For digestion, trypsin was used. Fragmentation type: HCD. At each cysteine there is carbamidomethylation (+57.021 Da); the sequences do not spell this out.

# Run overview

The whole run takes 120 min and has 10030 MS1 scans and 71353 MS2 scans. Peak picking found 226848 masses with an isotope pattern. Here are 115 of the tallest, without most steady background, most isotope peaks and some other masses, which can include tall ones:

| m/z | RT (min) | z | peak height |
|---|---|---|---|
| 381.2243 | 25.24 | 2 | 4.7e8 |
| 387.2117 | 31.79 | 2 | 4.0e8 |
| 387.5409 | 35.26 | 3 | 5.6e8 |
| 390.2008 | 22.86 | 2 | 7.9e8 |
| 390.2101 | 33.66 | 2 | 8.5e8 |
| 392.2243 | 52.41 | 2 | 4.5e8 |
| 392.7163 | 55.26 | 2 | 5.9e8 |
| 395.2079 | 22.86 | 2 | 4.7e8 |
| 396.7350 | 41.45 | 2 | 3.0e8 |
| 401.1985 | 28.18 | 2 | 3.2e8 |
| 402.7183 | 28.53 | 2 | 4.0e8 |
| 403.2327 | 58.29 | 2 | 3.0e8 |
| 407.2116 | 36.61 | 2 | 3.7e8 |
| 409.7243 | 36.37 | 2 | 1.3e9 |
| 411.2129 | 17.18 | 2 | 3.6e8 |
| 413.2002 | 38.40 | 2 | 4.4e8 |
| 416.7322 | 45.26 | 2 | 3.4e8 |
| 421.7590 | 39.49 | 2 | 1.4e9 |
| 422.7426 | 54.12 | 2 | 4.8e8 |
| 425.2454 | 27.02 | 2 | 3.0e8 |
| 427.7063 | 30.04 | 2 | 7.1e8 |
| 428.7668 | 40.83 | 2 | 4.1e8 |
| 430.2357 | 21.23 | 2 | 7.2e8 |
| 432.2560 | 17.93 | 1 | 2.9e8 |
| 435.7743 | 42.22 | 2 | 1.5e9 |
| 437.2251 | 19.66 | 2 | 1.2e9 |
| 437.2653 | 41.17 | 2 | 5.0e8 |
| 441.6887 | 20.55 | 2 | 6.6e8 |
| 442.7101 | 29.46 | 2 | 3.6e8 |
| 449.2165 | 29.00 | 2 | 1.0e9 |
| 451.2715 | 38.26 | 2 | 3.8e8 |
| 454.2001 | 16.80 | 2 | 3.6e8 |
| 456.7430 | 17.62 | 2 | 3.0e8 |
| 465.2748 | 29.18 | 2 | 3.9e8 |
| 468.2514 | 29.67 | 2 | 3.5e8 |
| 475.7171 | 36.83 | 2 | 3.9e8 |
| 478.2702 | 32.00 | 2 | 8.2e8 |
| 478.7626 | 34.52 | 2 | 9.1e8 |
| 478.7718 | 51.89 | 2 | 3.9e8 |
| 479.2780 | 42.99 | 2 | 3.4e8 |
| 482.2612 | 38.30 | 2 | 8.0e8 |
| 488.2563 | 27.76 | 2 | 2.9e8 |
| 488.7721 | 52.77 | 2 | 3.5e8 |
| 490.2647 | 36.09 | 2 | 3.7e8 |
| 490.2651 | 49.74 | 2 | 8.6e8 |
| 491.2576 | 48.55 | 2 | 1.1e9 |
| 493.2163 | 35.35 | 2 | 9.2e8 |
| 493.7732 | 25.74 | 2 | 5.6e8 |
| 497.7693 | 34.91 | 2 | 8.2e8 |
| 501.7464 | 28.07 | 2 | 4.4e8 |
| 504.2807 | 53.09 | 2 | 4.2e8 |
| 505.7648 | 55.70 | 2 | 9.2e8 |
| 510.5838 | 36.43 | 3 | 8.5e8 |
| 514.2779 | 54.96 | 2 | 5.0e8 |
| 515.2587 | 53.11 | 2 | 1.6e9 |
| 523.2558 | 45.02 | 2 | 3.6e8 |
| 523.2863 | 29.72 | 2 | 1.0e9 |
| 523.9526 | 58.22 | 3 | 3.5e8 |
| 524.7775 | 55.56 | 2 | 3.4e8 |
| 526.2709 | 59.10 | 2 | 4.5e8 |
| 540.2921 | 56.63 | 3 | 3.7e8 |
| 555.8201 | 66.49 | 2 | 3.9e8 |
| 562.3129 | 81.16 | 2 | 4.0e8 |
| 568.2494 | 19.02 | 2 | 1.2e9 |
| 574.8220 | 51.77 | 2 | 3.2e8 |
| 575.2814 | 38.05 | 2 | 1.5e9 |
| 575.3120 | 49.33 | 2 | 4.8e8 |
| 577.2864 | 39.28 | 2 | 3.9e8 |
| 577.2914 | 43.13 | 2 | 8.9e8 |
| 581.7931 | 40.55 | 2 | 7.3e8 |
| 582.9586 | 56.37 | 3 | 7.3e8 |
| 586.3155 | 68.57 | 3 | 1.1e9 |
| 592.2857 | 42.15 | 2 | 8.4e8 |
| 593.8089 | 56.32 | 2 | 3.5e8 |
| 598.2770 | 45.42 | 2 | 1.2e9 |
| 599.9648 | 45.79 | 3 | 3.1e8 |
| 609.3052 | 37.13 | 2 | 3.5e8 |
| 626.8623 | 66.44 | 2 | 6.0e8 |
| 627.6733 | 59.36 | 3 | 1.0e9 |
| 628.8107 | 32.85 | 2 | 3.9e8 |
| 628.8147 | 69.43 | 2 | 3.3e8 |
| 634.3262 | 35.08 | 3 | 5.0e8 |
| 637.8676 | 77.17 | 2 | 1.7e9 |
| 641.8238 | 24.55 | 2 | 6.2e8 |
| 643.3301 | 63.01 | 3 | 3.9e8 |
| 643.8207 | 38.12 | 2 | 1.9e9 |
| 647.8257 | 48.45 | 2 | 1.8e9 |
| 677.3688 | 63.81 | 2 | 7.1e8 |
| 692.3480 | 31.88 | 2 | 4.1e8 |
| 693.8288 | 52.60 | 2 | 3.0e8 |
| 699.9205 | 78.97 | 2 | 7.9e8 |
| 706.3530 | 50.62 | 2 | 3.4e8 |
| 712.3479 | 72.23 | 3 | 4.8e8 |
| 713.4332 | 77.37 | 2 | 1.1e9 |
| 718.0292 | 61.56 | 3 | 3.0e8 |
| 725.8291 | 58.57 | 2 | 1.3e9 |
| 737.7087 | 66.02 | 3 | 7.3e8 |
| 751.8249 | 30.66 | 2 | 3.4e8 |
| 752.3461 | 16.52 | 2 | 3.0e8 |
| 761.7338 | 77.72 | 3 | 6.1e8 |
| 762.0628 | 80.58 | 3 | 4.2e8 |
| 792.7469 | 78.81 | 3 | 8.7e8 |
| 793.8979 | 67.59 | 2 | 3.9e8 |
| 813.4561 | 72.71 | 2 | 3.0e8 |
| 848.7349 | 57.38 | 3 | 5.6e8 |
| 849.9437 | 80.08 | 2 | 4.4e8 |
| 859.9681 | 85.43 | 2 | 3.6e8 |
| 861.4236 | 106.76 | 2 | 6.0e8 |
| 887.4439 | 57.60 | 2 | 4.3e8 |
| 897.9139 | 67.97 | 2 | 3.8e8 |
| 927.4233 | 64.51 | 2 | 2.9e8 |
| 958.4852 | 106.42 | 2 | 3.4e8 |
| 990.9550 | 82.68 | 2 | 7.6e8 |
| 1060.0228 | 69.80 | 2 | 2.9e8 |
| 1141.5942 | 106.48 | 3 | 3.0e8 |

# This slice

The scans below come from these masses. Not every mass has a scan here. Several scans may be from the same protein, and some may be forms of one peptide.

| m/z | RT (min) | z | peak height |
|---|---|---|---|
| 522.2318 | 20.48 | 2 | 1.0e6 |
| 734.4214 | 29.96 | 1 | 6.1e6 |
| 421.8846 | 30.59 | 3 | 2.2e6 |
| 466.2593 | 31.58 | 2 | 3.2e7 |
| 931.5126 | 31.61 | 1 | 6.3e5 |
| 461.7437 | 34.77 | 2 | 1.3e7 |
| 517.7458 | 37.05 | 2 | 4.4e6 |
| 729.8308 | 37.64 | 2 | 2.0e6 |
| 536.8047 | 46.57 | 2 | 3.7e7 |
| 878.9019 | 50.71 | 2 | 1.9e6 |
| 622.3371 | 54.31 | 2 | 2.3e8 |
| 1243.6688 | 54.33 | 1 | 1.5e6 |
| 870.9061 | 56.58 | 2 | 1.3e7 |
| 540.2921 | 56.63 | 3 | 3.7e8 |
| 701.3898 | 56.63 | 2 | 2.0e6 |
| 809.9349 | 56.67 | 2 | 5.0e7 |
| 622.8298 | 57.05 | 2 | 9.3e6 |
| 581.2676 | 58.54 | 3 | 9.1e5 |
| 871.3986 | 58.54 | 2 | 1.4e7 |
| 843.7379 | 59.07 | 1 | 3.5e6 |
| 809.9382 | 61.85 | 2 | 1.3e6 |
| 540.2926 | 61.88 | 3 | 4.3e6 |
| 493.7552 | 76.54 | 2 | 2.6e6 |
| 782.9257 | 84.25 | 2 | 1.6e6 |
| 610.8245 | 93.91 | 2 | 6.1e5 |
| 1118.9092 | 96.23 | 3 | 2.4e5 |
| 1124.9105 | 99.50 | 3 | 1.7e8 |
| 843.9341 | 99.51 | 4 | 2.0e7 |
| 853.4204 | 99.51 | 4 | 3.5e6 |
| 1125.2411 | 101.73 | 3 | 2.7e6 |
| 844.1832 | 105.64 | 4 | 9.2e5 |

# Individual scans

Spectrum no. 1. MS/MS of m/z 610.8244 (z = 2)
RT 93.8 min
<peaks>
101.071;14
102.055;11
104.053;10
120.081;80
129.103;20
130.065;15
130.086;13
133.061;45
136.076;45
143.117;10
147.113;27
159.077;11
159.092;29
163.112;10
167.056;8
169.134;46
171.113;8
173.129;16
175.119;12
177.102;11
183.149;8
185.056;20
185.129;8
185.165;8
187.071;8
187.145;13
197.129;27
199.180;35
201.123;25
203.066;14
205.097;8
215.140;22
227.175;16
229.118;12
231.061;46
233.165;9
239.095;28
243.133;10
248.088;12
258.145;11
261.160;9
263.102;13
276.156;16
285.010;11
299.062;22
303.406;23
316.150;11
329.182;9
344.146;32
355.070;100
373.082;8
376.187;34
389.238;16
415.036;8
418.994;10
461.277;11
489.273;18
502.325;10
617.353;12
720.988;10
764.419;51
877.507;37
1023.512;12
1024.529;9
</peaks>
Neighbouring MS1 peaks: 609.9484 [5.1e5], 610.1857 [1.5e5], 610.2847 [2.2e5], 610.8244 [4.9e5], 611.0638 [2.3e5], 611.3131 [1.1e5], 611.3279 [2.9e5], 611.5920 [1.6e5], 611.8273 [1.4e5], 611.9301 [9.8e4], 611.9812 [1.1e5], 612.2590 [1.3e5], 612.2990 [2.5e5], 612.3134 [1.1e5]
Peak annotations: Imm-E 102.06, Imm-F 120.08, y_1-H2O 129.10, y_1-NH3 130.09, y_1 147.11, a_2 203.07, b_2 231.06, y_2-H2O 258.15, y_2 276.16, a_3 316.15, b_3 344.15, IFD internal 376.19, y_3 389.24, DLIF internal 489.27, y_4 502.33, y_5 617.35, y_6 764.42, y_7 877.51
Top candidate: DDLIFDIIEK
ID confidence: 99%

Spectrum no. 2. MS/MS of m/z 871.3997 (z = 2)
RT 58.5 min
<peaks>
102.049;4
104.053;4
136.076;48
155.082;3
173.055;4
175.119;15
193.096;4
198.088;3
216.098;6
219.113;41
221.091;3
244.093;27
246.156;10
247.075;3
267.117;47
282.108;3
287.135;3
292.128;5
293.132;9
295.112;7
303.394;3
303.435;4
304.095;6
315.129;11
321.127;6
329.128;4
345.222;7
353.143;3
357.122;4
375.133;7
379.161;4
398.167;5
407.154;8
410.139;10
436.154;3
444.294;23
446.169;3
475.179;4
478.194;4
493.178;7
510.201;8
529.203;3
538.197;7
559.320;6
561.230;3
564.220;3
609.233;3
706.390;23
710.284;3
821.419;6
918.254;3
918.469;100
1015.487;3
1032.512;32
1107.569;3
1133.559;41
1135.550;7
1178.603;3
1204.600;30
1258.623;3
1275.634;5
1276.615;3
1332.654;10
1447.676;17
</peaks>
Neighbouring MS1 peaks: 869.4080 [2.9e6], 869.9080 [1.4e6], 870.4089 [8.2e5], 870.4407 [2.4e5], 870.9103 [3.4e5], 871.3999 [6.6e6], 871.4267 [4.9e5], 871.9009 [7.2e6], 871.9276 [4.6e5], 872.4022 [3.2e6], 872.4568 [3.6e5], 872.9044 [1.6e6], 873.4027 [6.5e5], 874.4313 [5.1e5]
Peak annotations: Imm-M 104.05, Imm-Y 136.08, N[Deamidated]G internal 173.06, y_1 175.12, TN-H2O internal 198.09, TN internal 216.10, N[Deamidated]GA internal 244.09, y_2 246.16, MN[Deamidated] internal 247.08, a_2 267.12, ATN internal 287.14, b_2 295.11, MN[Deamidated]G internal 304.10, N[Deamidated]GAA internal 315.13, y_3 345.22, MN[Deamidated]GA internal 375.13, b_3 410.14, y_4 444.29, a_5 510.20, b_5 538.20, y_5 559.32, b_6 609.23, y_6 706.39, b_7 710.28, y_7 821.42, y_8 918.47, y_9-NH3 1015.49, y_9 1032.51, y_10 1133.56, y_11 1204.60, y_12 1275.63, y_13 1332.65, y_14 1447.68
Top candidate: YMN[Deamidated]GAATNPDFDVVAR
ID confidence: 99%

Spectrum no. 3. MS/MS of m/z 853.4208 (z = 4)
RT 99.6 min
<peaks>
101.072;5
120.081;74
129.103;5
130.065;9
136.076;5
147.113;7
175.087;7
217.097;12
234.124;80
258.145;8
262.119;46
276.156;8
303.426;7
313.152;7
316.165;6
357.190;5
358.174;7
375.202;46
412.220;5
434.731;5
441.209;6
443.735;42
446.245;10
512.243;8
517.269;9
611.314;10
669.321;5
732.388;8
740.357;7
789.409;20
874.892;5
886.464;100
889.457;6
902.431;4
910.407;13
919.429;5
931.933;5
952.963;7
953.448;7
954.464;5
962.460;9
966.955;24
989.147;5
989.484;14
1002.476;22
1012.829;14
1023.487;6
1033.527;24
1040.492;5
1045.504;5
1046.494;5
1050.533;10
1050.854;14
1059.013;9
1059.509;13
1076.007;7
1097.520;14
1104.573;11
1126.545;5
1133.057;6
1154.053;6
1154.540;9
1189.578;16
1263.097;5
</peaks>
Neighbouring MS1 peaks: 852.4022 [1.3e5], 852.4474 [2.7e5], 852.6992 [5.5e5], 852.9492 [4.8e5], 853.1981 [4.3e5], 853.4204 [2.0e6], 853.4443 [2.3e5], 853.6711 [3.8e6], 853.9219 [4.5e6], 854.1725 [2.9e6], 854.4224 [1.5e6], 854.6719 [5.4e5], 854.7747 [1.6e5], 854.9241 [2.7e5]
Peak annotations: Imm-Q 101.07, Imm-F 120.08, y_1-H2O 129.10, y_1 147.11, a_2 234.12, y_2-H2O 258.15, b_2 262.12, y_2 276.16, PSQ internal 313.15, AFP internal 316.17, b_3-H2O 357.19, b_3-NH3 358.17, b_3 375.20, PSQV internal 412.22, y_9-H2O²⁺ 434.73, PGSAQ internal 441.21, y_9²⁺ 443.74, PGSAQA internal 512.24, y_10²⁺ 517.27, y_7 732.39, y_8 789.41, y_9 886.46, y_18-H2O²⁺ 953.45, y_18²⁺ 962.46, y_10 1033.53, b_10 1046.49, y_11 1104.57, y_21²⁺ 1126.55
Top candidate: NFLAGSQDNVISQIPSQVQELAFPGSAQAVEK plus a calcium ion in place of two protons (+37.947 Da), site not determined
ID confidence: 40%

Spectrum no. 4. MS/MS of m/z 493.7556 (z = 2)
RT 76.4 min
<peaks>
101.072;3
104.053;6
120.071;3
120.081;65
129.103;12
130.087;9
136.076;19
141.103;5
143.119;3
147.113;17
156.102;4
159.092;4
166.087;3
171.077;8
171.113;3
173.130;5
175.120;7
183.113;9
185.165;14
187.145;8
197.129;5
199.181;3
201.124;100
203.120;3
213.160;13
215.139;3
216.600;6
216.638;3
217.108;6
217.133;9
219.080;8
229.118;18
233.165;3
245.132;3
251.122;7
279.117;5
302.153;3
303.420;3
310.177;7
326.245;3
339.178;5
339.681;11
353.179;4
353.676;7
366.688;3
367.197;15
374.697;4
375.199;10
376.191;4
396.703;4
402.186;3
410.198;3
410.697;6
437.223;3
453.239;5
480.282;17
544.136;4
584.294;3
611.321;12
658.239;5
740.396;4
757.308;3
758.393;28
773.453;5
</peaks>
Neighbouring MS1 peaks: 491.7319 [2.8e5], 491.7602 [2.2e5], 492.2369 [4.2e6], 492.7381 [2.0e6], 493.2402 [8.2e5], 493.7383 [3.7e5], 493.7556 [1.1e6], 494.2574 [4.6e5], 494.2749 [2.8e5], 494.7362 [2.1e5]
Peak annotations: Imm-M 104.05, Imm-F 120.08, y_1-H2O 129.10, y_1-NH3 130.09, Imm-Y 136.08, LG-CO internal 143.12, y_1 147.11, LG internal 171.11, a_2 201.12, b_2 229.12, ML internal 245.13, FM-CO internal 251.12, FM internal 279.12, MLG internal 302.15, y_2 310.18, y_3 367.20, b_3 376.19, y_4 480.28, y_5 611.32, y_6 758.39
Top candidate: DLFMLGYK
ID confidence: 99%

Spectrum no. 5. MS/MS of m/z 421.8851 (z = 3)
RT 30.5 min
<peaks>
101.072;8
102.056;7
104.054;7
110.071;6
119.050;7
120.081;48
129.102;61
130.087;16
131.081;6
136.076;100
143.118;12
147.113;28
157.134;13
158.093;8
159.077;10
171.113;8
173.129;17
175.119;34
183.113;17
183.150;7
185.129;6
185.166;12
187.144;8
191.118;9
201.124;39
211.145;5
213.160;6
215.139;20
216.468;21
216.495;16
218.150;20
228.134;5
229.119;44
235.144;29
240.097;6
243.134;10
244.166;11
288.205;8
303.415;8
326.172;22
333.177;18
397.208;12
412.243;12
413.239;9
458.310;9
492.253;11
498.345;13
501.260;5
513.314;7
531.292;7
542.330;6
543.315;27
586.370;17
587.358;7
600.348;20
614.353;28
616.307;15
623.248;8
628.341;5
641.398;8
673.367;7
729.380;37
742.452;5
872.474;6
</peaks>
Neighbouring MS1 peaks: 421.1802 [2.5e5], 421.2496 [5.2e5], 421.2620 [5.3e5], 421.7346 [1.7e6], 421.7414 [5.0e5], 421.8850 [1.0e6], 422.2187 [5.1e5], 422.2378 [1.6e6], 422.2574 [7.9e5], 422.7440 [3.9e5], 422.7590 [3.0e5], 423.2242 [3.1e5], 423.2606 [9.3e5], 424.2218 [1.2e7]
Peak annotations: Imm-E 102.06, y_1-H2O 129.10, y_1-NH3 130.09, Imm-Y 136.08, y_1 147.11, a_2 235.14, y_3 333.18, y_9-H2O²⁺ 492.25, y_9²⁺ 501.26, y_5 616.31, y_8 872.47
Top candidate: YVEGAKPWGEK
ID confidence: 99%

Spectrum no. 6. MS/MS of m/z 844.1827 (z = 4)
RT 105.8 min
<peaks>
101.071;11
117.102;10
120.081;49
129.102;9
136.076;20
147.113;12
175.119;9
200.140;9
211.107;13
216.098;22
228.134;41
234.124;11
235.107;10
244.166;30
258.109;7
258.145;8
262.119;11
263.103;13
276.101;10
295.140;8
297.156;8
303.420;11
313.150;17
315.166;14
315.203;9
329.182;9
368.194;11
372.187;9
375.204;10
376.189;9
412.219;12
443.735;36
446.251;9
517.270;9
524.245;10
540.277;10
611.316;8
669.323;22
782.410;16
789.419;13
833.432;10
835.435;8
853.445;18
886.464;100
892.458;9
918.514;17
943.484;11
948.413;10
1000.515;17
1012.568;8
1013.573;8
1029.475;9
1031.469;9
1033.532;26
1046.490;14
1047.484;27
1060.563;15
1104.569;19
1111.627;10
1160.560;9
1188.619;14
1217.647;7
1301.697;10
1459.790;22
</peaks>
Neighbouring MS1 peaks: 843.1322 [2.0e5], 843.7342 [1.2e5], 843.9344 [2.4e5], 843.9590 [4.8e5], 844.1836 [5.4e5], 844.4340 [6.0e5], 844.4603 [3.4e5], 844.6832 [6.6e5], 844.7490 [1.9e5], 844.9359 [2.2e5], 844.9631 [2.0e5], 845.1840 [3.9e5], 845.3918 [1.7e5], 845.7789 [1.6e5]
Peak annotations: Imm-Q 101.07, Imm-F 120.08, y_1-H2O 129.10, y_1 147.11, AGS internal 216.10, a_2 235.11, y_2-H2O 258.15, b_2 263.10, PSQ-H2O internal 295.14, SQV-H2O internal 297.16, PSQ internal 313.15, SQV internal 315.17, ISQ internal 329.18, b_3 376.19, PSQV internal 412.22, y_9²⁺ 443.74, y_10²⁺ 517.27, PSQVQ internal 540.28, PSQVQE internal 669.32, y_9 886.46, y_18²⁺ 943.48, b_9 948.41, y_10 1033.53, b_10 1047.48, y_11 1104.57, b_11 1160.56, y_12 1217.65
Top candidate: N[Deamidated]FLAGSQDNVISQIPSQVQELAFPGSAQAVEK
ID confidence: 50%
Not ruled out: NFLAGSQDN[Deamidated]VISQIPSQVQELAFPGSAQAVEK (prob. 30%); NFLAGSQ[Deamidated]DNVISQIPSQVQELAFPGSAQAVEK (prob. 5%)
The peaks do not settle the modification site.

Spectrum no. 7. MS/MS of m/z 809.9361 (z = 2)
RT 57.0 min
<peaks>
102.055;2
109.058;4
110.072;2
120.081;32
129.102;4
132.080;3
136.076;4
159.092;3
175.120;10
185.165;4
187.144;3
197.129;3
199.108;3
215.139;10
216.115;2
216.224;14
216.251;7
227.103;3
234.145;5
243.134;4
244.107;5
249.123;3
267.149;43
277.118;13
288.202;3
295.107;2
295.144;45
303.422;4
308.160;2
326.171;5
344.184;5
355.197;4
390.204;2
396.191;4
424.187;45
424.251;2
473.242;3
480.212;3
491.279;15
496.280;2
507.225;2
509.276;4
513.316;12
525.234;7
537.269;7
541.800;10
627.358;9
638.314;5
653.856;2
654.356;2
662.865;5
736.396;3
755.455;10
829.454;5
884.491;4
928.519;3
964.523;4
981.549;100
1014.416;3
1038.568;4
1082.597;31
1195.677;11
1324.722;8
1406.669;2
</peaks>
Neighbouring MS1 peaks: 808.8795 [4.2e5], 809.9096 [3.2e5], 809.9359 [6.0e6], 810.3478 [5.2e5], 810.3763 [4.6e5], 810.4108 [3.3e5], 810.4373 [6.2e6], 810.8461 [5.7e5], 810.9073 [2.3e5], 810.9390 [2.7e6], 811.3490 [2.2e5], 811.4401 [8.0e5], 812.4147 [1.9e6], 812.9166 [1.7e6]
Peak annotations: Imm-E 102.06, Imm-F 120.08, y_1 175.12, IT-CO internal 187.14, IT-H2O internal 197.13, TP internal 199.11, IT internal 215.14, PE internal 227.10, EI internal 243.13, FE-CO internal 249.12, a_2 267.15, FE internal 277.12, y_2 288.20, b_2 295.14, EIT-H2O internal 326.17, EIT internal 344.18, PEK internal 355.20, FEI internal 390.20, a_3 396.19, b_3 424.19, y_8²⁺ 491.28, y_4-NH3 496.28, a_4 509.28, y_4 513.32, b_4 537.27, y_9²⁺ 541.80, y_5 627.36, b_5 638.31, y_11-H2O²⁺ 653.86, y_11-NH3²⁺ 654.36, y_11²⁺ 662.87, y_12²⁺ 736.40, y_6 755.46, y_7 884.49, y_8-NH3 964.52, y_8 981.55, y_9 1082.60, y_10 1195.68, y_11 1324.72
Top candidate: FFEITPEKNPQLR
ID confidence: 99%

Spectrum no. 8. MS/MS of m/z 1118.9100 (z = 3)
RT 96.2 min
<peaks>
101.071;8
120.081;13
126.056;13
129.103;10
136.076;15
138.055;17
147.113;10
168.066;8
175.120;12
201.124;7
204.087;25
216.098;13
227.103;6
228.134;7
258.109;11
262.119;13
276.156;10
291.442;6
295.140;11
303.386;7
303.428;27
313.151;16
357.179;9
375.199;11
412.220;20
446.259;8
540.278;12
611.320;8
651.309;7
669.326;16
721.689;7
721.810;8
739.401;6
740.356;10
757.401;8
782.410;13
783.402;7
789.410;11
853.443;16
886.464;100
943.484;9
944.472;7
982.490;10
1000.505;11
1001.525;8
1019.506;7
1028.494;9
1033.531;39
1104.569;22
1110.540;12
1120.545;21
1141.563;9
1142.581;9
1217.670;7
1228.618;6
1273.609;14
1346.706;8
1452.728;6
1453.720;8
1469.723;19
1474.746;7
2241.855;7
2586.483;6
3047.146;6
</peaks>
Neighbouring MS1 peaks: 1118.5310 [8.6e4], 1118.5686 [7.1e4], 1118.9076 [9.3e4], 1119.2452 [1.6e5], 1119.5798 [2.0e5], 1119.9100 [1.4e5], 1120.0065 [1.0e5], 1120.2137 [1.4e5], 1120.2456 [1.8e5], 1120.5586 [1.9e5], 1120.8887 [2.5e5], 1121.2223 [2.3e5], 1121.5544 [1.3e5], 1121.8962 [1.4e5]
Peak annotations: Imm-Q 101.07, Imm-F 120.08, y_1-H2O 129.10, y_1 147.11, AGS internal 216.10, b_2 262.12, y_2 276.16, PSQ-H2O internal 295.14, PSQ internal 313.15, VQE internal 357.18, b_3 375.20, PSQV internal 412.22, y_4 446.26, PSQVQ internal 540.28, y_8 789.41, y_9 886.46, y_18²⁺ 943.48, b_10 1028.49, y_10 1033.53, y_11 1104.57, b_11 1141.56, y_12 1217.67, b_12 1228.62, y_13 1346.71, b_14-NH3 1452.73, b_14-NH3 M+1 1453.72, b_14 1469.72, y_14 1474.75
Top candidate: NFLAGSQD[Dehydrated]NVISQIPSQVQELAFPGSAQAVEK
ID confidence: 65%
Not ruled out: NFLAGS[Dehydrated]QDNVISQIPSQVQELAFPGSAQAVEK (prob. 20%)
The peaks do not settle the modification site.

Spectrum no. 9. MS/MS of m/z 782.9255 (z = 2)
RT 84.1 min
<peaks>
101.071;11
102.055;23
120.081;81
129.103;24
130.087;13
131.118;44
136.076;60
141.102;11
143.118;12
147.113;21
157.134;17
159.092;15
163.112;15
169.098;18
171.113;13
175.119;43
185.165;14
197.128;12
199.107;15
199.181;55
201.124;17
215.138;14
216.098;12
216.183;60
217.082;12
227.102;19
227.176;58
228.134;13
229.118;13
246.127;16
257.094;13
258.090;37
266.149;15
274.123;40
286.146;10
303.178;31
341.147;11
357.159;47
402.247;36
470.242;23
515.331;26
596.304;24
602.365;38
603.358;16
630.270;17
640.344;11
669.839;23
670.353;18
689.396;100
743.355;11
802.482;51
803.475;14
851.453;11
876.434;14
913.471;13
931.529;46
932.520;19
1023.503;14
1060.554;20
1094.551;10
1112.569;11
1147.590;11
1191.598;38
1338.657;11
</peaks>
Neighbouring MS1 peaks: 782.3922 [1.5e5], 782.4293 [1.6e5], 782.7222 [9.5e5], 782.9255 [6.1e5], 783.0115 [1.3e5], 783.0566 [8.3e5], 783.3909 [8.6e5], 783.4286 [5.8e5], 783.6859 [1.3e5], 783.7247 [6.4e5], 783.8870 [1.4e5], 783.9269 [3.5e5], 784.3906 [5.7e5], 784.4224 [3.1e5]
Peak annotations: Imm-F 120.08, y_1-H2O 129.10, y_1-NH3 130.09, y_1 147.11, a_2 199.18, b_2 227.18, y_11²⁺ 596.30, y_12²⁺ 669.84, b_6 689.40, y_8 876.43, y_9 1023.50, y_10 1094.55, y_11 1191.60, y_12 1338.66
Top candidate: LLFPAFNVNDSVTK
ID confidence: 90%
Another precursor seems to contribute: LCPCVLGLGDNSEELSSLVQR/3 at m/z 782.72, with y_1 175.12, b_2 274.12, y_2 303.18, y_3 402.25, y_4 515.33, y_5 602.37, b_5 630.27, b_6 743.36, y_7 802.48, y_10 1147.59

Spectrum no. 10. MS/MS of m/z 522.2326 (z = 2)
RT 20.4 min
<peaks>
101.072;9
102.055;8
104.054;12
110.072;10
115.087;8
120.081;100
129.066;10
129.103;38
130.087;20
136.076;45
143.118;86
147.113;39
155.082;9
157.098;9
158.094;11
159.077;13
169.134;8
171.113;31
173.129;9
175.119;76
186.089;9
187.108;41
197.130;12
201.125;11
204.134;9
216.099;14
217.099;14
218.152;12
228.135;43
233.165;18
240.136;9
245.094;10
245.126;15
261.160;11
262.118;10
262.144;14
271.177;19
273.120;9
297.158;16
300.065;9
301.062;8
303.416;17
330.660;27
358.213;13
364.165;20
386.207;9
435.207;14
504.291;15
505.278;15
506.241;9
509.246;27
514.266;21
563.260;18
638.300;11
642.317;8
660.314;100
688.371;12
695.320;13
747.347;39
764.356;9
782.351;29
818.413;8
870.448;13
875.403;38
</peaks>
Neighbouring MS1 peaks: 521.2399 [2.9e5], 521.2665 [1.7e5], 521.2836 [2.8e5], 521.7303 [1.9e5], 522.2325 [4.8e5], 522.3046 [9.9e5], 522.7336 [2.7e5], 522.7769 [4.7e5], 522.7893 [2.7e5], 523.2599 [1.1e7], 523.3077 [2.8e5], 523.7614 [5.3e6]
Peak annotations: Imm-E 102.06, Imm-F 120.08, Imm-Y 136.08, y_1-NH3 158.09, y_1 175.12, b_2-NH3 245.09, b_2 262.12, y_4-NH3 435.21, y_5 509.25, y_6 638.30, y_7 695.32, y_8 782.35
Top candidate: FNSGEGGGYR
ID confidence: 99%

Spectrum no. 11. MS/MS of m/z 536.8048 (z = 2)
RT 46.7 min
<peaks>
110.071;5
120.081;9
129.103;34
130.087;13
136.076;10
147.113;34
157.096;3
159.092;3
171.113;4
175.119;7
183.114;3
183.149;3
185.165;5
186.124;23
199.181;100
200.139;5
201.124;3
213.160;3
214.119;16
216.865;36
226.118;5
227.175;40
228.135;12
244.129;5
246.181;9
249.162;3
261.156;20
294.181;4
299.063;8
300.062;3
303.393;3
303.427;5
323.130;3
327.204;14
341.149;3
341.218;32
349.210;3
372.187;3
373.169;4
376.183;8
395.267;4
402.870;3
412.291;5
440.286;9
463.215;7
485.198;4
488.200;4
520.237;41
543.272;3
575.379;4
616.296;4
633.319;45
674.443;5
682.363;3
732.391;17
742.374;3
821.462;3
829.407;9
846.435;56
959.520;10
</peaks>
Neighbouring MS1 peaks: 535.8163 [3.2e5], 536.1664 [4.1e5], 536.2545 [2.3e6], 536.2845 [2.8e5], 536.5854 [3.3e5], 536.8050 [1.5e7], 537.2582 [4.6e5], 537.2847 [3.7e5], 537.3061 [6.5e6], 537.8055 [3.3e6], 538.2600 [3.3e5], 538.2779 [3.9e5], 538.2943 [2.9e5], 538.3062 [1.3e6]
Peak annotations: y_1-H2O 129.10, y_1-NH3 130.09, y_1 147.11, LG internal 171.11, VL-CO internal 185.17, NV-CO internal 186.12, a_2 199.18, LN-CO internal 200.14, VL internal 213.16, NV internal 214.12, b_2 227.18, LN internal 228.14, y_2-NH3 244.13, y_2 261.16, LNV internal 327.20, b_3 341.22, y_3 376.18, a_4 412.29, b_4 440.29, y_4 463.22, y_5 520.24, y_6-NH3 616.30, y_6 633.32, y_7 732.39, y_8-NH3 829.41, y_8 846.44, y_9 959.52
Top candidate: ILNVLGSDNK
ID confidence: 99%

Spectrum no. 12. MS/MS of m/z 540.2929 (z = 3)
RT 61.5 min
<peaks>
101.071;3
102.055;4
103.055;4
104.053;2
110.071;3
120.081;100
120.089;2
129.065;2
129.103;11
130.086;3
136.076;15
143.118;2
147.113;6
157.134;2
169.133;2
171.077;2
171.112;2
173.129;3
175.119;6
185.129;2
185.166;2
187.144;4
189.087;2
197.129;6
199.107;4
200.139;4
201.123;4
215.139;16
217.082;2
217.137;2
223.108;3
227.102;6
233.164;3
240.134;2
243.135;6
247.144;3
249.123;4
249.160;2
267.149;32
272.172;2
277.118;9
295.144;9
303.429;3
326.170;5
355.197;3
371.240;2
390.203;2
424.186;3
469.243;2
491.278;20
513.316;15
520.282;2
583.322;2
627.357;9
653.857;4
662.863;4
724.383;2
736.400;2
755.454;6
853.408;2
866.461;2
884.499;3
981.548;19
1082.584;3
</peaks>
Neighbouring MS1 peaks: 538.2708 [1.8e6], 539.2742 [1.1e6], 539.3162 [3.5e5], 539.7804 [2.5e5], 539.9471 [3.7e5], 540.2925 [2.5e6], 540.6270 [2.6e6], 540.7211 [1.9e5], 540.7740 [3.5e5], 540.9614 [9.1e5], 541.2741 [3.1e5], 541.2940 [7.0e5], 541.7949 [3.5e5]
The same neutral mass as scan 7, at another charge, but 4 min later. Recurring here: that scan's y_5, y_6, y_7, y_8, y_8²⁺, y_9, y_11²⁺ and y_12²⁺.
Peak annotations: Imm-Q 101.07, Imm-E 102.06, Imm-F 120.08, TP-CO internal 171.11, y_1 175.12, IT-CO internal 187.14, IT-H2O internal 197.13, TP internal 199.11, IT internal 215.14, PE internal 227.10, EI internal 243.14, FE-CO internal 249.12, a_2 267.15, FE internal 277.12, b_2 295.14, PEK internal 355.20, FEI internal 390.20, b_3 424.19, PEKN internal 469.24, y_8²⁺ 491.28, y_4 513.32, y_5 627.36, y_11-H2O²⁺ 653.86, y_11²⁺ 662.86, y_12²⁺ 736.40, y_6 755.45, y_7 884.50, y_8 981.55, y_9 1082.58
Top candidate: FFEITPEKNPQLR
ID confidence: 99%

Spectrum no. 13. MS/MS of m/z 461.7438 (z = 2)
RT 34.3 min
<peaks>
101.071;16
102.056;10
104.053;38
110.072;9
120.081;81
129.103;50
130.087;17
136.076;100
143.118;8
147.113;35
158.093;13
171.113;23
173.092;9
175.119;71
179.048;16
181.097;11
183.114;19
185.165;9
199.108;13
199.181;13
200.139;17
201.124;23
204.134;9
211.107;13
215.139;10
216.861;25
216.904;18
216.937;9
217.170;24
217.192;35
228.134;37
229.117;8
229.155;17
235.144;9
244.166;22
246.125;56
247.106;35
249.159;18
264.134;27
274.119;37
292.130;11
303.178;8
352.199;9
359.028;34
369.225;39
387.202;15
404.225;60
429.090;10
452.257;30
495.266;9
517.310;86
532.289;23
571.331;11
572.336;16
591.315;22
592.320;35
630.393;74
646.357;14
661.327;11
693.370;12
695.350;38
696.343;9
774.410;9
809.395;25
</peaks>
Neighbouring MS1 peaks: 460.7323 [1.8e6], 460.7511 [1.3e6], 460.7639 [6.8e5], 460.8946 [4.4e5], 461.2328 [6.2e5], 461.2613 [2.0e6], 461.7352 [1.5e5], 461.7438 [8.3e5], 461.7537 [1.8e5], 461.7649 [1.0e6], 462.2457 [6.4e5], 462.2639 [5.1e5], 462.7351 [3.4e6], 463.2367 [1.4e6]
Peak annotations: Imm-Y 136.08, y_1-NH3 158.09, y_1 175.12, a_2 200.14, b_2-NH3 211.11, b_2 228.13, y_3-NH3 352.20, y_3 369.23, y_4 532.29, y_5 695.35, y_6 809.40
Top candidate: INYYPPR
ID confidence: 99%

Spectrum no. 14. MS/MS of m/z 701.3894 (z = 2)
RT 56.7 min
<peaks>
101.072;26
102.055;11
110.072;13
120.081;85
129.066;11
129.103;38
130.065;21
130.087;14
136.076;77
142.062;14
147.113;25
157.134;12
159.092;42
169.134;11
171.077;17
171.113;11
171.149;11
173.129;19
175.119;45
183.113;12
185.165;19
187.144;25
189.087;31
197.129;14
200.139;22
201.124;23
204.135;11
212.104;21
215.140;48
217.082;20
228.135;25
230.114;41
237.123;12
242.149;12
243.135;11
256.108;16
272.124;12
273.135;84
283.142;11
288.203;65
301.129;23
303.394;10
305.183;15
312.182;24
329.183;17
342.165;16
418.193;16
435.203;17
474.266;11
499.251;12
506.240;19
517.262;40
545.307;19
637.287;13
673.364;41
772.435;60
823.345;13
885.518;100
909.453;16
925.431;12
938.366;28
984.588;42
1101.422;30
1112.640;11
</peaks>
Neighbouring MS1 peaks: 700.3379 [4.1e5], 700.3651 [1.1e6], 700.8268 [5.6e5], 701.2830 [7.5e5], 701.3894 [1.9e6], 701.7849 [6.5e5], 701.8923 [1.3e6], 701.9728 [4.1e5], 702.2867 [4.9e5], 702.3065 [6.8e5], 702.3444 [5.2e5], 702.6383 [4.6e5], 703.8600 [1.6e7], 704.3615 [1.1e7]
Peak annotations: Imm-Q 101.07, b_2-H2O 171.08, y_1 175.12, b_2 189.09, b_3-H2O 272.12, y_2 288.20, TQV internal 329.18, b_4 418.19, y_4 474.27, b_5-H2O 499.25, b_5 517.26, y_5 545.31, y_6 673.36, y_7 772.44, y_8 885.52, y_9 984.59, y_10 1112.64
Top candidate: TSTQVLVQAADLR
ID confidence: 99%

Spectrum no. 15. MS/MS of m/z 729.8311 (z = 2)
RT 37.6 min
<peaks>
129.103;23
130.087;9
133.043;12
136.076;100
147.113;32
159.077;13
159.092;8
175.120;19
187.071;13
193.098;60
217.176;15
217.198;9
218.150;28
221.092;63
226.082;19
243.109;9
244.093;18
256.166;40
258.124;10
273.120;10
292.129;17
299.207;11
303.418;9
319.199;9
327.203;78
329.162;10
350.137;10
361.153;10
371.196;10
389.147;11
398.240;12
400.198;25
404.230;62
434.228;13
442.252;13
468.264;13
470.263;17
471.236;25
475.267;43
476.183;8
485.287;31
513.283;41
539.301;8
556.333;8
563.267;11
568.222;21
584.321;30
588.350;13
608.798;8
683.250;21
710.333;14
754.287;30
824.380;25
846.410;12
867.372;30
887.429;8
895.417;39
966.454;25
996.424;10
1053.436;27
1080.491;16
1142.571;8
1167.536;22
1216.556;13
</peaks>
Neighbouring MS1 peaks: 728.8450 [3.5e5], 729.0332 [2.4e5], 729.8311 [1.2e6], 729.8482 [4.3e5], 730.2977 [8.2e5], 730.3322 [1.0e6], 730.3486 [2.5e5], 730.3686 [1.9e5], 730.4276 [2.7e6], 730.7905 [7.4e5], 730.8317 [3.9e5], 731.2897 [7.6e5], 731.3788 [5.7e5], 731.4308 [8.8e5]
Peak annotations: y_1-H2O 129.10, y_1-NH3 130.09, Imm-Y 136.08, y_1 147.11, a_2 193.10, y_2 218.15, b_2 221.09, ASN internal 273.12, b_3 292.13, y_3 319.20, b_4-H2O 361.15, y_4 434.23, b_5-NH3 476.18, y_5 563.27, y_6 710.33, y_7 824.38, y_8 895.42, y_9 966.45, y_10 1080.49, y_11 1167.54
Top candidate: GYASNAANFEDTAK
ID confidence: 99%
Another precursor seems to contribute: ENYGELADCCTK/2 at m/z 730.30, with b_2 244.09, y_4 568.22, y_5 683.25, y_6 754.29, y_7 867.37, y_9 1053.44

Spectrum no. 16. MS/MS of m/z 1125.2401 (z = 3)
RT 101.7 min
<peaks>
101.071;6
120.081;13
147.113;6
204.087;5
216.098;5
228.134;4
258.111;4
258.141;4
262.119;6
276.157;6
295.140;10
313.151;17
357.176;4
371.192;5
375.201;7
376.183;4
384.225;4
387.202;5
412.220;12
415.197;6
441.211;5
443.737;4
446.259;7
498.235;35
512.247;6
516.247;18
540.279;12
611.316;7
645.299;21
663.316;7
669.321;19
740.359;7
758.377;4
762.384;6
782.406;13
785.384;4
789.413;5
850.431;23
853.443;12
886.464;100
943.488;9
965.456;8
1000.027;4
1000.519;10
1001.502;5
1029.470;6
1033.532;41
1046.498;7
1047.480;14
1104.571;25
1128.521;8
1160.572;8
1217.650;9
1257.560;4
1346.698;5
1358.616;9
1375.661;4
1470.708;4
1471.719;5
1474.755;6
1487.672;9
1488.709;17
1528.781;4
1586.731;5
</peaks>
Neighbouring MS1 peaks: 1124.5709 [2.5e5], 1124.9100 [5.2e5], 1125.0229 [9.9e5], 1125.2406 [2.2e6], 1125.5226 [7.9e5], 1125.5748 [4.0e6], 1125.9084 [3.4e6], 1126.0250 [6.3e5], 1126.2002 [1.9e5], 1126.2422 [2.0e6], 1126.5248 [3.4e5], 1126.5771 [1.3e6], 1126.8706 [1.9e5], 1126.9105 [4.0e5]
Peak annotations: Imm-Q 101.07, Imm-F 120.08, y_1 147.11, SQ internal 216.10, QV internal 228.13, QE internal 258.11, y_2-H2O 258.14, b_2 262.12, y_2 276.16, PSQ-H2O internal 295.14, PSQ internal 313.15, VQE internal 357.18, QEL internal 371.19, b_3 375.20, PSQV internal 412.22, PGSAQ internal 441.21, y_9²⁺ 443.74, y_4 446.26, PGSAQA internal 512.25, PSQVQ internal 540.28, PSQVQE internal 669.32, y_8 789.41, y_9 886.46, y_18²⁺ 943.49, y_19²⁺ 1000.03, b_10-H2O 1029.47, y_10 1033.53, b_10 1047.48, y_11 1104.57, b_11 1160.57, y_12 1217.65, y_13 1346.70, b_13-NH3 1358.62, b_13 1375.66, b_14-H2O 1470.71, b_14-NH3 1471.72, y_14 1474.76
Top candidate: NFLAGSQDN[Deamidated]VISQIPSQVQELAFPGSAQAVEK
ID confidence: 80%
Not ruled out: NFLAGSQ[Deamidated]DNVISQIPSQVQELAFPGSAQAVEK (prob. 15%)
The peaks do not settle the modification site.

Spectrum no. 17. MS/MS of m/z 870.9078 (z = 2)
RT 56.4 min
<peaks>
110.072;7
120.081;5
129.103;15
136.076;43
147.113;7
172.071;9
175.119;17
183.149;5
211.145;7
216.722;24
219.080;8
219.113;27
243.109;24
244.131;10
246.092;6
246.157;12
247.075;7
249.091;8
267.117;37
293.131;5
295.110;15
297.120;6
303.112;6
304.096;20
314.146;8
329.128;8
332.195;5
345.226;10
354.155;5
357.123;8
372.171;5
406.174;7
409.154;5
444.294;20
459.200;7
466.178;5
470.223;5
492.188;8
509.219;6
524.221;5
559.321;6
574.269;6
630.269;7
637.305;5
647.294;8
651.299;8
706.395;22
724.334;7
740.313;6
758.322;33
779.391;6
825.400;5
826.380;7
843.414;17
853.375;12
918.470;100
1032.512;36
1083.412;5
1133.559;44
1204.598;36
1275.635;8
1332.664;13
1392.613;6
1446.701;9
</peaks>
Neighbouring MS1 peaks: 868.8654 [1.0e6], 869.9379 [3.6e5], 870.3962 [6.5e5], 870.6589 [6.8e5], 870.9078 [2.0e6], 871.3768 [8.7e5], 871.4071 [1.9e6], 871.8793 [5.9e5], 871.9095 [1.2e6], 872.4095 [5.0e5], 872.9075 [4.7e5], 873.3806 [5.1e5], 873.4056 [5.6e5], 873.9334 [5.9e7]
Compared with scan 2, this peptide measures about 0.98 Da lighter. Recurring here: scan 2's y_5, y_6, y_8, y_9, y_10, y_11, y_12 and y_13. Shifted by that mass: that scan's b_3 to 409.15, y_14 to 1446.70.
Peak annotations: Imm-F 120.08, Imm-Y 136.08, NG internal 172.07, y_1 175.12, NGA internal 243.11, AAT internal 244.13, MN internal 246.09, y_2 246.16, a_2 267.12, b_2 295.11, MNG internal 303.11, NGAA internal 314.15, y_3 345.23, b_3 409.15, y_4 444.29, b_4 466.18, y_5 559.32, y_6 706.40, y_8 918.47, y_9 1032.51, y_10 1133.56, y_11 1204.60, y_12 1275.64, y_13 1332.66, y_14 1446.70
Top candidate: YMNGAATNPDFDVVAR
ID confidence: 99%

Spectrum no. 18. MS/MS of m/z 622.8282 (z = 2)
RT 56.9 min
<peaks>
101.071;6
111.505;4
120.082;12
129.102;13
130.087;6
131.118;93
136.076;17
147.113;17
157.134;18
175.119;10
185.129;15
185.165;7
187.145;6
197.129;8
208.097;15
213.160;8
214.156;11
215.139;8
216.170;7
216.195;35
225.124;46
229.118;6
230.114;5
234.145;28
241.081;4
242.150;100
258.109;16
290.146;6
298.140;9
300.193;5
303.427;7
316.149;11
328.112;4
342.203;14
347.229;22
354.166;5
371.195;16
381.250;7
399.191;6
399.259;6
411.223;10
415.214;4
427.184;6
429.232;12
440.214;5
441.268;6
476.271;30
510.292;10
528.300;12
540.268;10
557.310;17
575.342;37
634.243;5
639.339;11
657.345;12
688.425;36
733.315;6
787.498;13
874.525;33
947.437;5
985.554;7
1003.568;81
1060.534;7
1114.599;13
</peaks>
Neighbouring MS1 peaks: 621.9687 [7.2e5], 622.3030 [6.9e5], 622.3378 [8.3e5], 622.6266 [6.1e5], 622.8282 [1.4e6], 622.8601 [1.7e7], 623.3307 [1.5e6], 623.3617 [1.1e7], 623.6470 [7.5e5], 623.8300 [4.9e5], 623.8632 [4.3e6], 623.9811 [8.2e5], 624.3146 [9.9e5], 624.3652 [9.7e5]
Peak annotations: a_2 157.13, y_1 175.12, b_2 185.13, y_2 290.15, b_4-H2O 381.25, b_4 399.26, y_5 634.24, y_6 733.32, y_8 947.44, y_9 1060.53
Top candidate: AILTLVNN[Deamidated]DDR
ID confidence: 40%
Not ruled out: AILTLVN[Deamidated]NDDR (prob. 40%)
The peaks do not settle the modification site.

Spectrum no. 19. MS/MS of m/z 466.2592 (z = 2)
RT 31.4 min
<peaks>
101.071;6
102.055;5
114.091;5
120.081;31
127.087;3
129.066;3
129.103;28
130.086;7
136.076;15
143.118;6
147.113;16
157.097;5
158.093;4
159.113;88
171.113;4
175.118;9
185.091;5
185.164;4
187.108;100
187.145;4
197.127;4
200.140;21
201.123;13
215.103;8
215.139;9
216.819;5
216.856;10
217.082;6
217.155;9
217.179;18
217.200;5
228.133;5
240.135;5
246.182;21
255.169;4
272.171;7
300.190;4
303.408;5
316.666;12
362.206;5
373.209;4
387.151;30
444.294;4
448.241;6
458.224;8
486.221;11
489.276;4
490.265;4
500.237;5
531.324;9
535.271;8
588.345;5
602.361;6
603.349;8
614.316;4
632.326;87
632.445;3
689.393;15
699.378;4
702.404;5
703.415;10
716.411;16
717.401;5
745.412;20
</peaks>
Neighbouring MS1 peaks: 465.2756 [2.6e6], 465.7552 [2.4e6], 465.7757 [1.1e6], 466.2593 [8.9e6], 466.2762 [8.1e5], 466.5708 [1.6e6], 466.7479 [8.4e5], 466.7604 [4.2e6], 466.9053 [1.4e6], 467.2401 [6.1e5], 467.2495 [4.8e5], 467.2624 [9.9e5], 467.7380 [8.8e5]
Peak annotations: y_1-H2O 129.10, y_1-NH3 130.09, y_1 147.11, PS-CO internal 157.10, a_2 159.11, PS internal 185.09, b_2 187.11, DV internal 215.10, y_2 246.18, b_3 300.19, y_6²⁺ 316.67, y_7²⁺ 373.21, PSSD internal 387.15, y_4 448.24, PSSDV internal 486.22, y_5 535.27, y_6-H2O 614.32, y_6 632.33, y_7 745.41
Top candidate: SVIPSSDVK
ID confidence: 99%

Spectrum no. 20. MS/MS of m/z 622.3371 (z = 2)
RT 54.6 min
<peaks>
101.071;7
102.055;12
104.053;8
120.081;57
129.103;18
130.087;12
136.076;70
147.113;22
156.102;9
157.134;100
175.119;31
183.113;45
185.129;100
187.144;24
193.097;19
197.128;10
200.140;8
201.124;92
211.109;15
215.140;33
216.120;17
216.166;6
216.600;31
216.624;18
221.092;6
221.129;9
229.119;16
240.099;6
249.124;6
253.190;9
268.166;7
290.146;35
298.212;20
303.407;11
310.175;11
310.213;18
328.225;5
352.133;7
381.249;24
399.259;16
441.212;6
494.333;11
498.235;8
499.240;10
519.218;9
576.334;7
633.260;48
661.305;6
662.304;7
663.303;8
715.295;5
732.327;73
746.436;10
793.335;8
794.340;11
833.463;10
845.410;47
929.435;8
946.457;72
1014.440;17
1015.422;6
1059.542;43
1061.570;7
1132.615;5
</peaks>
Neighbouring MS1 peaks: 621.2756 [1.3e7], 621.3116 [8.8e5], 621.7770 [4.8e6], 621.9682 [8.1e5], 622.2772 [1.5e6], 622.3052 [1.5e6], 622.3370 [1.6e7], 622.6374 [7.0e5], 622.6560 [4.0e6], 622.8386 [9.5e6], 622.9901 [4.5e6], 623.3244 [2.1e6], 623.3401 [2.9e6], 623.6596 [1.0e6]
Peak annotations: a_2 157.13, y_1 175.12, b_2 185.13, LT-CO internal 187.14, LT-H2O internal 197.13, LT internal 215.14, y_2 290.15, b_3 298.21, ILT-H2O internal 310.21, ILT internal 328.23, b_4-H2O 381.25, b_4 399.26, b_5-H2O 494.33, y_4 519.22, y_5 633.26, y_6-NH3 715.30, y_6 732.33, y_7 845.41, y_8-NH3 929.44, y_8 946.46, y_9 1059.54
Top candidate: AILTLVNNDDR
ID confidence: 99%

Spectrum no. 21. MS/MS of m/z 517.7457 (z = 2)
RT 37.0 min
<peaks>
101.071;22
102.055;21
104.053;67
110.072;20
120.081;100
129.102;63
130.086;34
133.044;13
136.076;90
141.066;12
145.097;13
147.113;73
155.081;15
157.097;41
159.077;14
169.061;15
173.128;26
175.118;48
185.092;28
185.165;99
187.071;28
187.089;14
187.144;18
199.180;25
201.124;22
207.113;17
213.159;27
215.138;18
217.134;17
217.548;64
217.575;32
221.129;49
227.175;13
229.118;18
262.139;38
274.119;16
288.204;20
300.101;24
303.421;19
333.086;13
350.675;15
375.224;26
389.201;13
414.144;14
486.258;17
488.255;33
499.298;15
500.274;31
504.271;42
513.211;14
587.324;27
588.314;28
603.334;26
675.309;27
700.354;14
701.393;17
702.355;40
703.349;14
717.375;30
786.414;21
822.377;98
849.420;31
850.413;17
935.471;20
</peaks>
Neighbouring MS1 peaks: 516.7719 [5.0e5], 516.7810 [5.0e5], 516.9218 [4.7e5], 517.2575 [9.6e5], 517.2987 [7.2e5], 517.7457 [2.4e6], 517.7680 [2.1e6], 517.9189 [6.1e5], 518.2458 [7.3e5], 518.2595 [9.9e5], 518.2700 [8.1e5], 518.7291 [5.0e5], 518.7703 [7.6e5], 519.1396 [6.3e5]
Peak annotations: a_1 102.06, Imm-M 104.05, y_1-H2O 129.10, y_1-NH3 130.09, y_1 147.11, a_2 159.08, b_2-H2O 169.06, b_2 187.07, y_2 262.14, b_3-H2O 300.10, y_6-NH3²⁺ 350.68, y_3 375.22, b_4-H2O 414.14, y_4-H2O 486.26, y_4 504.27, b_5-H2O 513.21, y_5 603.33, y_6-NH3 700.35, y_6 717.38
Top candidate: EGMNVELDK
ID confidence: 99%

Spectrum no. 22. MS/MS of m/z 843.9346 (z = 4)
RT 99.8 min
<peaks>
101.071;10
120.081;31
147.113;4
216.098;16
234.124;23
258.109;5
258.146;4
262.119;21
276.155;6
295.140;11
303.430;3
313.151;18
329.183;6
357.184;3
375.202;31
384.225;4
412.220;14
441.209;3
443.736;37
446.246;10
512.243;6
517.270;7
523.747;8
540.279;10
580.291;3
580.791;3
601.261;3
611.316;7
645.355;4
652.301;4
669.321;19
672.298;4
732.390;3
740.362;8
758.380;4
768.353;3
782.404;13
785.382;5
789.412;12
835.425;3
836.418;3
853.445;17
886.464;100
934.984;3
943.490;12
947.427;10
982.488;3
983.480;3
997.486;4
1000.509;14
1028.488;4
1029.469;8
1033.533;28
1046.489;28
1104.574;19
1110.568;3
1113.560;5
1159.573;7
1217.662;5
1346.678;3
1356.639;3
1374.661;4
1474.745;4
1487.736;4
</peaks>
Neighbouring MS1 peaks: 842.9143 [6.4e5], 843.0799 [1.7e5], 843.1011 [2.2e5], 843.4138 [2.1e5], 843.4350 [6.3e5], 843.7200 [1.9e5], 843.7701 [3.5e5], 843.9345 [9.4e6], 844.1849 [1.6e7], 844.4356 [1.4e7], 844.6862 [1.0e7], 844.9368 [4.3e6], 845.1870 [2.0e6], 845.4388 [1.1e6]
Peak annotations: Imm-Q 101.07, Imm-F 120.08, y_1 147.11, SQ internal 216.10, a_2 234.12, QE internal 258.11, y_2-H2O 258.15, b_2 262.12, y_2 276.16, PSQ-H2O internal 295.14, PSQ internal 313.15, ISQ internal 329.18, b_3 375.20, PSQV internal 412.22, PGSAQ internal 441.21, y_9²⁺ 443.74, b_4 446.25, PGSAQA internal 512.24, y_10²⁺ 517.27, PSQVQ internal 540.28, y_6 645.36, PSQVQE internal 669.32, y_7 732.39, y_8 789.41, y_9 886.46, y_18-NH3²⁺ 934.98, y_18²⁺ 943.49, b_9 947.43, b_10-H2O 1028.49, b_10-NH3 1029.47, y_10 1033.53, b_10 1046.49, y_11 1104.57, b_11 1159.57, y_12 1217.66, y_13 1346.68, b_13-H2O 1356.64, b_13 1374.66, y_14 1474.75, b_14 1487.74
Top candidate: NFLAGSQDNVISQIPSQVQELAFPGSAQAVEK
ID confidence: 99%

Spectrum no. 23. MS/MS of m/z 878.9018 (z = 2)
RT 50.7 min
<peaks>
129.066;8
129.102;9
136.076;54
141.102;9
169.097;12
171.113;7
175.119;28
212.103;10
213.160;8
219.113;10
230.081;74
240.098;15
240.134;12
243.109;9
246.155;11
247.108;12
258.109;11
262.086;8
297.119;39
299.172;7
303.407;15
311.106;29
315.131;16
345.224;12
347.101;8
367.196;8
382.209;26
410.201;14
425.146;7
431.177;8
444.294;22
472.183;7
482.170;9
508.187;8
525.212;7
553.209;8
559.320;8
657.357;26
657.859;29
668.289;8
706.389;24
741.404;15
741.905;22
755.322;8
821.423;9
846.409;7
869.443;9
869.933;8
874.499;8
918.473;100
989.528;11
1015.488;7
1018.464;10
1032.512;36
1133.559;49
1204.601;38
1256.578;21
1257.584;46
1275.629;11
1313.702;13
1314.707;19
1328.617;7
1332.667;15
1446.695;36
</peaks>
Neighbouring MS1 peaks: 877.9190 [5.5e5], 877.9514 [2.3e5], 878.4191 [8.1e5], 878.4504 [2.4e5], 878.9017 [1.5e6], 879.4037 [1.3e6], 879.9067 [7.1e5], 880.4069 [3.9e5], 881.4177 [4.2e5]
Against scan 17, the neutral mass is about 15.99 Da heavier. The peaks in common include scan 17's y_6, y_8, y_9, y_10, y_11, y_12, y_13 and y_14. Moved by the same mass: that scan's b_2 to 311.11, b_3 to 425.15, b_4 to 482.17.
Peak annotations: GA internal 129.07, Imm-Y 136.08, VA internal 171.11, y_1 175.12, NP internal 212.10, NGA internal 243.11, y_2 246.16, b_2-CH4SO 247.11, M[Oxidation]N internal 262.09, b_2 311.11, y_3 345.22, b_3 425.15, y_4 444.29, b_4 482.17, a_5 525.21, b_5 553.21, y_5 559.32, y_6 706.39, y_7 821.42, y_8 918.47, y_9-NH3 1015.49, y_9 1032.51, y_10 1133.56, y_11 1204.60, y_12 1275.63, y_13 1332.67, y_14 1446.70
Top candidate: YM[Oxidation]NGAATNPDFDVVAR
ID confidence: 99%

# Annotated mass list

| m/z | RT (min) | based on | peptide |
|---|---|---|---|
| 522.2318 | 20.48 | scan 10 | FNSGEGGGYR |
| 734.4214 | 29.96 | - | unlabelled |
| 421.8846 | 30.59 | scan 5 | YVEGAKPWGEK |
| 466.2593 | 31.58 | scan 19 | SVIPSSDVK |
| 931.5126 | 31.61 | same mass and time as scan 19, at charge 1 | SVIPSSDVK |
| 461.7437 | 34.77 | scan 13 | INYYPPR |
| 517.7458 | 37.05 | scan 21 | EGMNVELDK |
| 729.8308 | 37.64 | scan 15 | GYASNAANFEDTAK |
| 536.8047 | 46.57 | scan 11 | ILNVLGSDNK |
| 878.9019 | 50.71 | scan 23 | YM[Oxidation]NGAATNPDFDVVAR |
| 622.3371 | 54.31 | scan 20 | AILTLVNNDDR |
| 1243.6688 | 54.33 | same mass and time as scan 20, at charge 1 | AILTLVNNDDR |
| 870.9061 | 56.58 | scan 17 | YMNGAATNPDFDVVAR |
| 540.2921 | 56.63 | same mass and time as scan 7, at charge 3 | FFEITPEKNPQLR |
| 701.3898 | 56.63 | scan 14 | TSTQVLVQAADLR |
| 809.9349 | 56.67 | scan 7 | FFEITPEKNPQLR |
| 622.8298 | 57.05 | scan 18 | AILTLVNN[Deamidated]DDR (site uncertain) |
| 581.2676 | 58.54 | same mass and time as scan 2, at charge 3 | YMN[Deamidated]GAATNPDFDVVAR |
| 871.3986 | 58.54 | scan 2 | YMN[Deamidated]GAATNPDFDVVAR |
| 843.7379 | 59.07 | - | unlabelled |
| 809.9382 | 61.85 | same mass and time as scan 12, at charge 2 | FFEITPEKNPQLR |
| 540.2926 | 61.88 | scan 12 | FFEITPEKNPQLR |
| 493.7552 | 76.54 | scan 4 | DLFMLGYK |
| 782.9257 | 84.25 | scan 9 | LLFPAFNVNDSVTK |
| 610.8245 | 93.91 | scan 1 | DDLIFDIIEK |
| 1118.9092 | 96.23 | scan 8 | NFLAGSQD[Dehydrated]NVISQIPSQVQELAFPGSAQAVEK (site uncertain) |
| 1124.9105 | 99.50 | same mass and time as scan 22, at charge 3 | NFLAGSQDNVISQIPSQVQELAFPGSAQAVEK |
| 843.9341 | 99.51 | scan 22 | NFLAGSQDNVISQIPSQVQELAFPGSAQAVEK |
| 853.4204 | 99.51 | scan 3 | NFLAGSQDNVISQIPSQVQELAFPGSAQAVEK plus a calcium ion in place of two protons (+37.947 Da), site not determined (only a guess) |
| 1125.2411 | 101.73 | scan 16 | NFLAGSQDN[Deamidated]VISQIPSQVQELAFPGSAQAVEK (site uncertain) |
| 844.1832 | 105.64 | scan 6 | N[Deamidated]FLAGSQDNVISQIPSQVQELAFPGSAQAVEK (site uncertain) |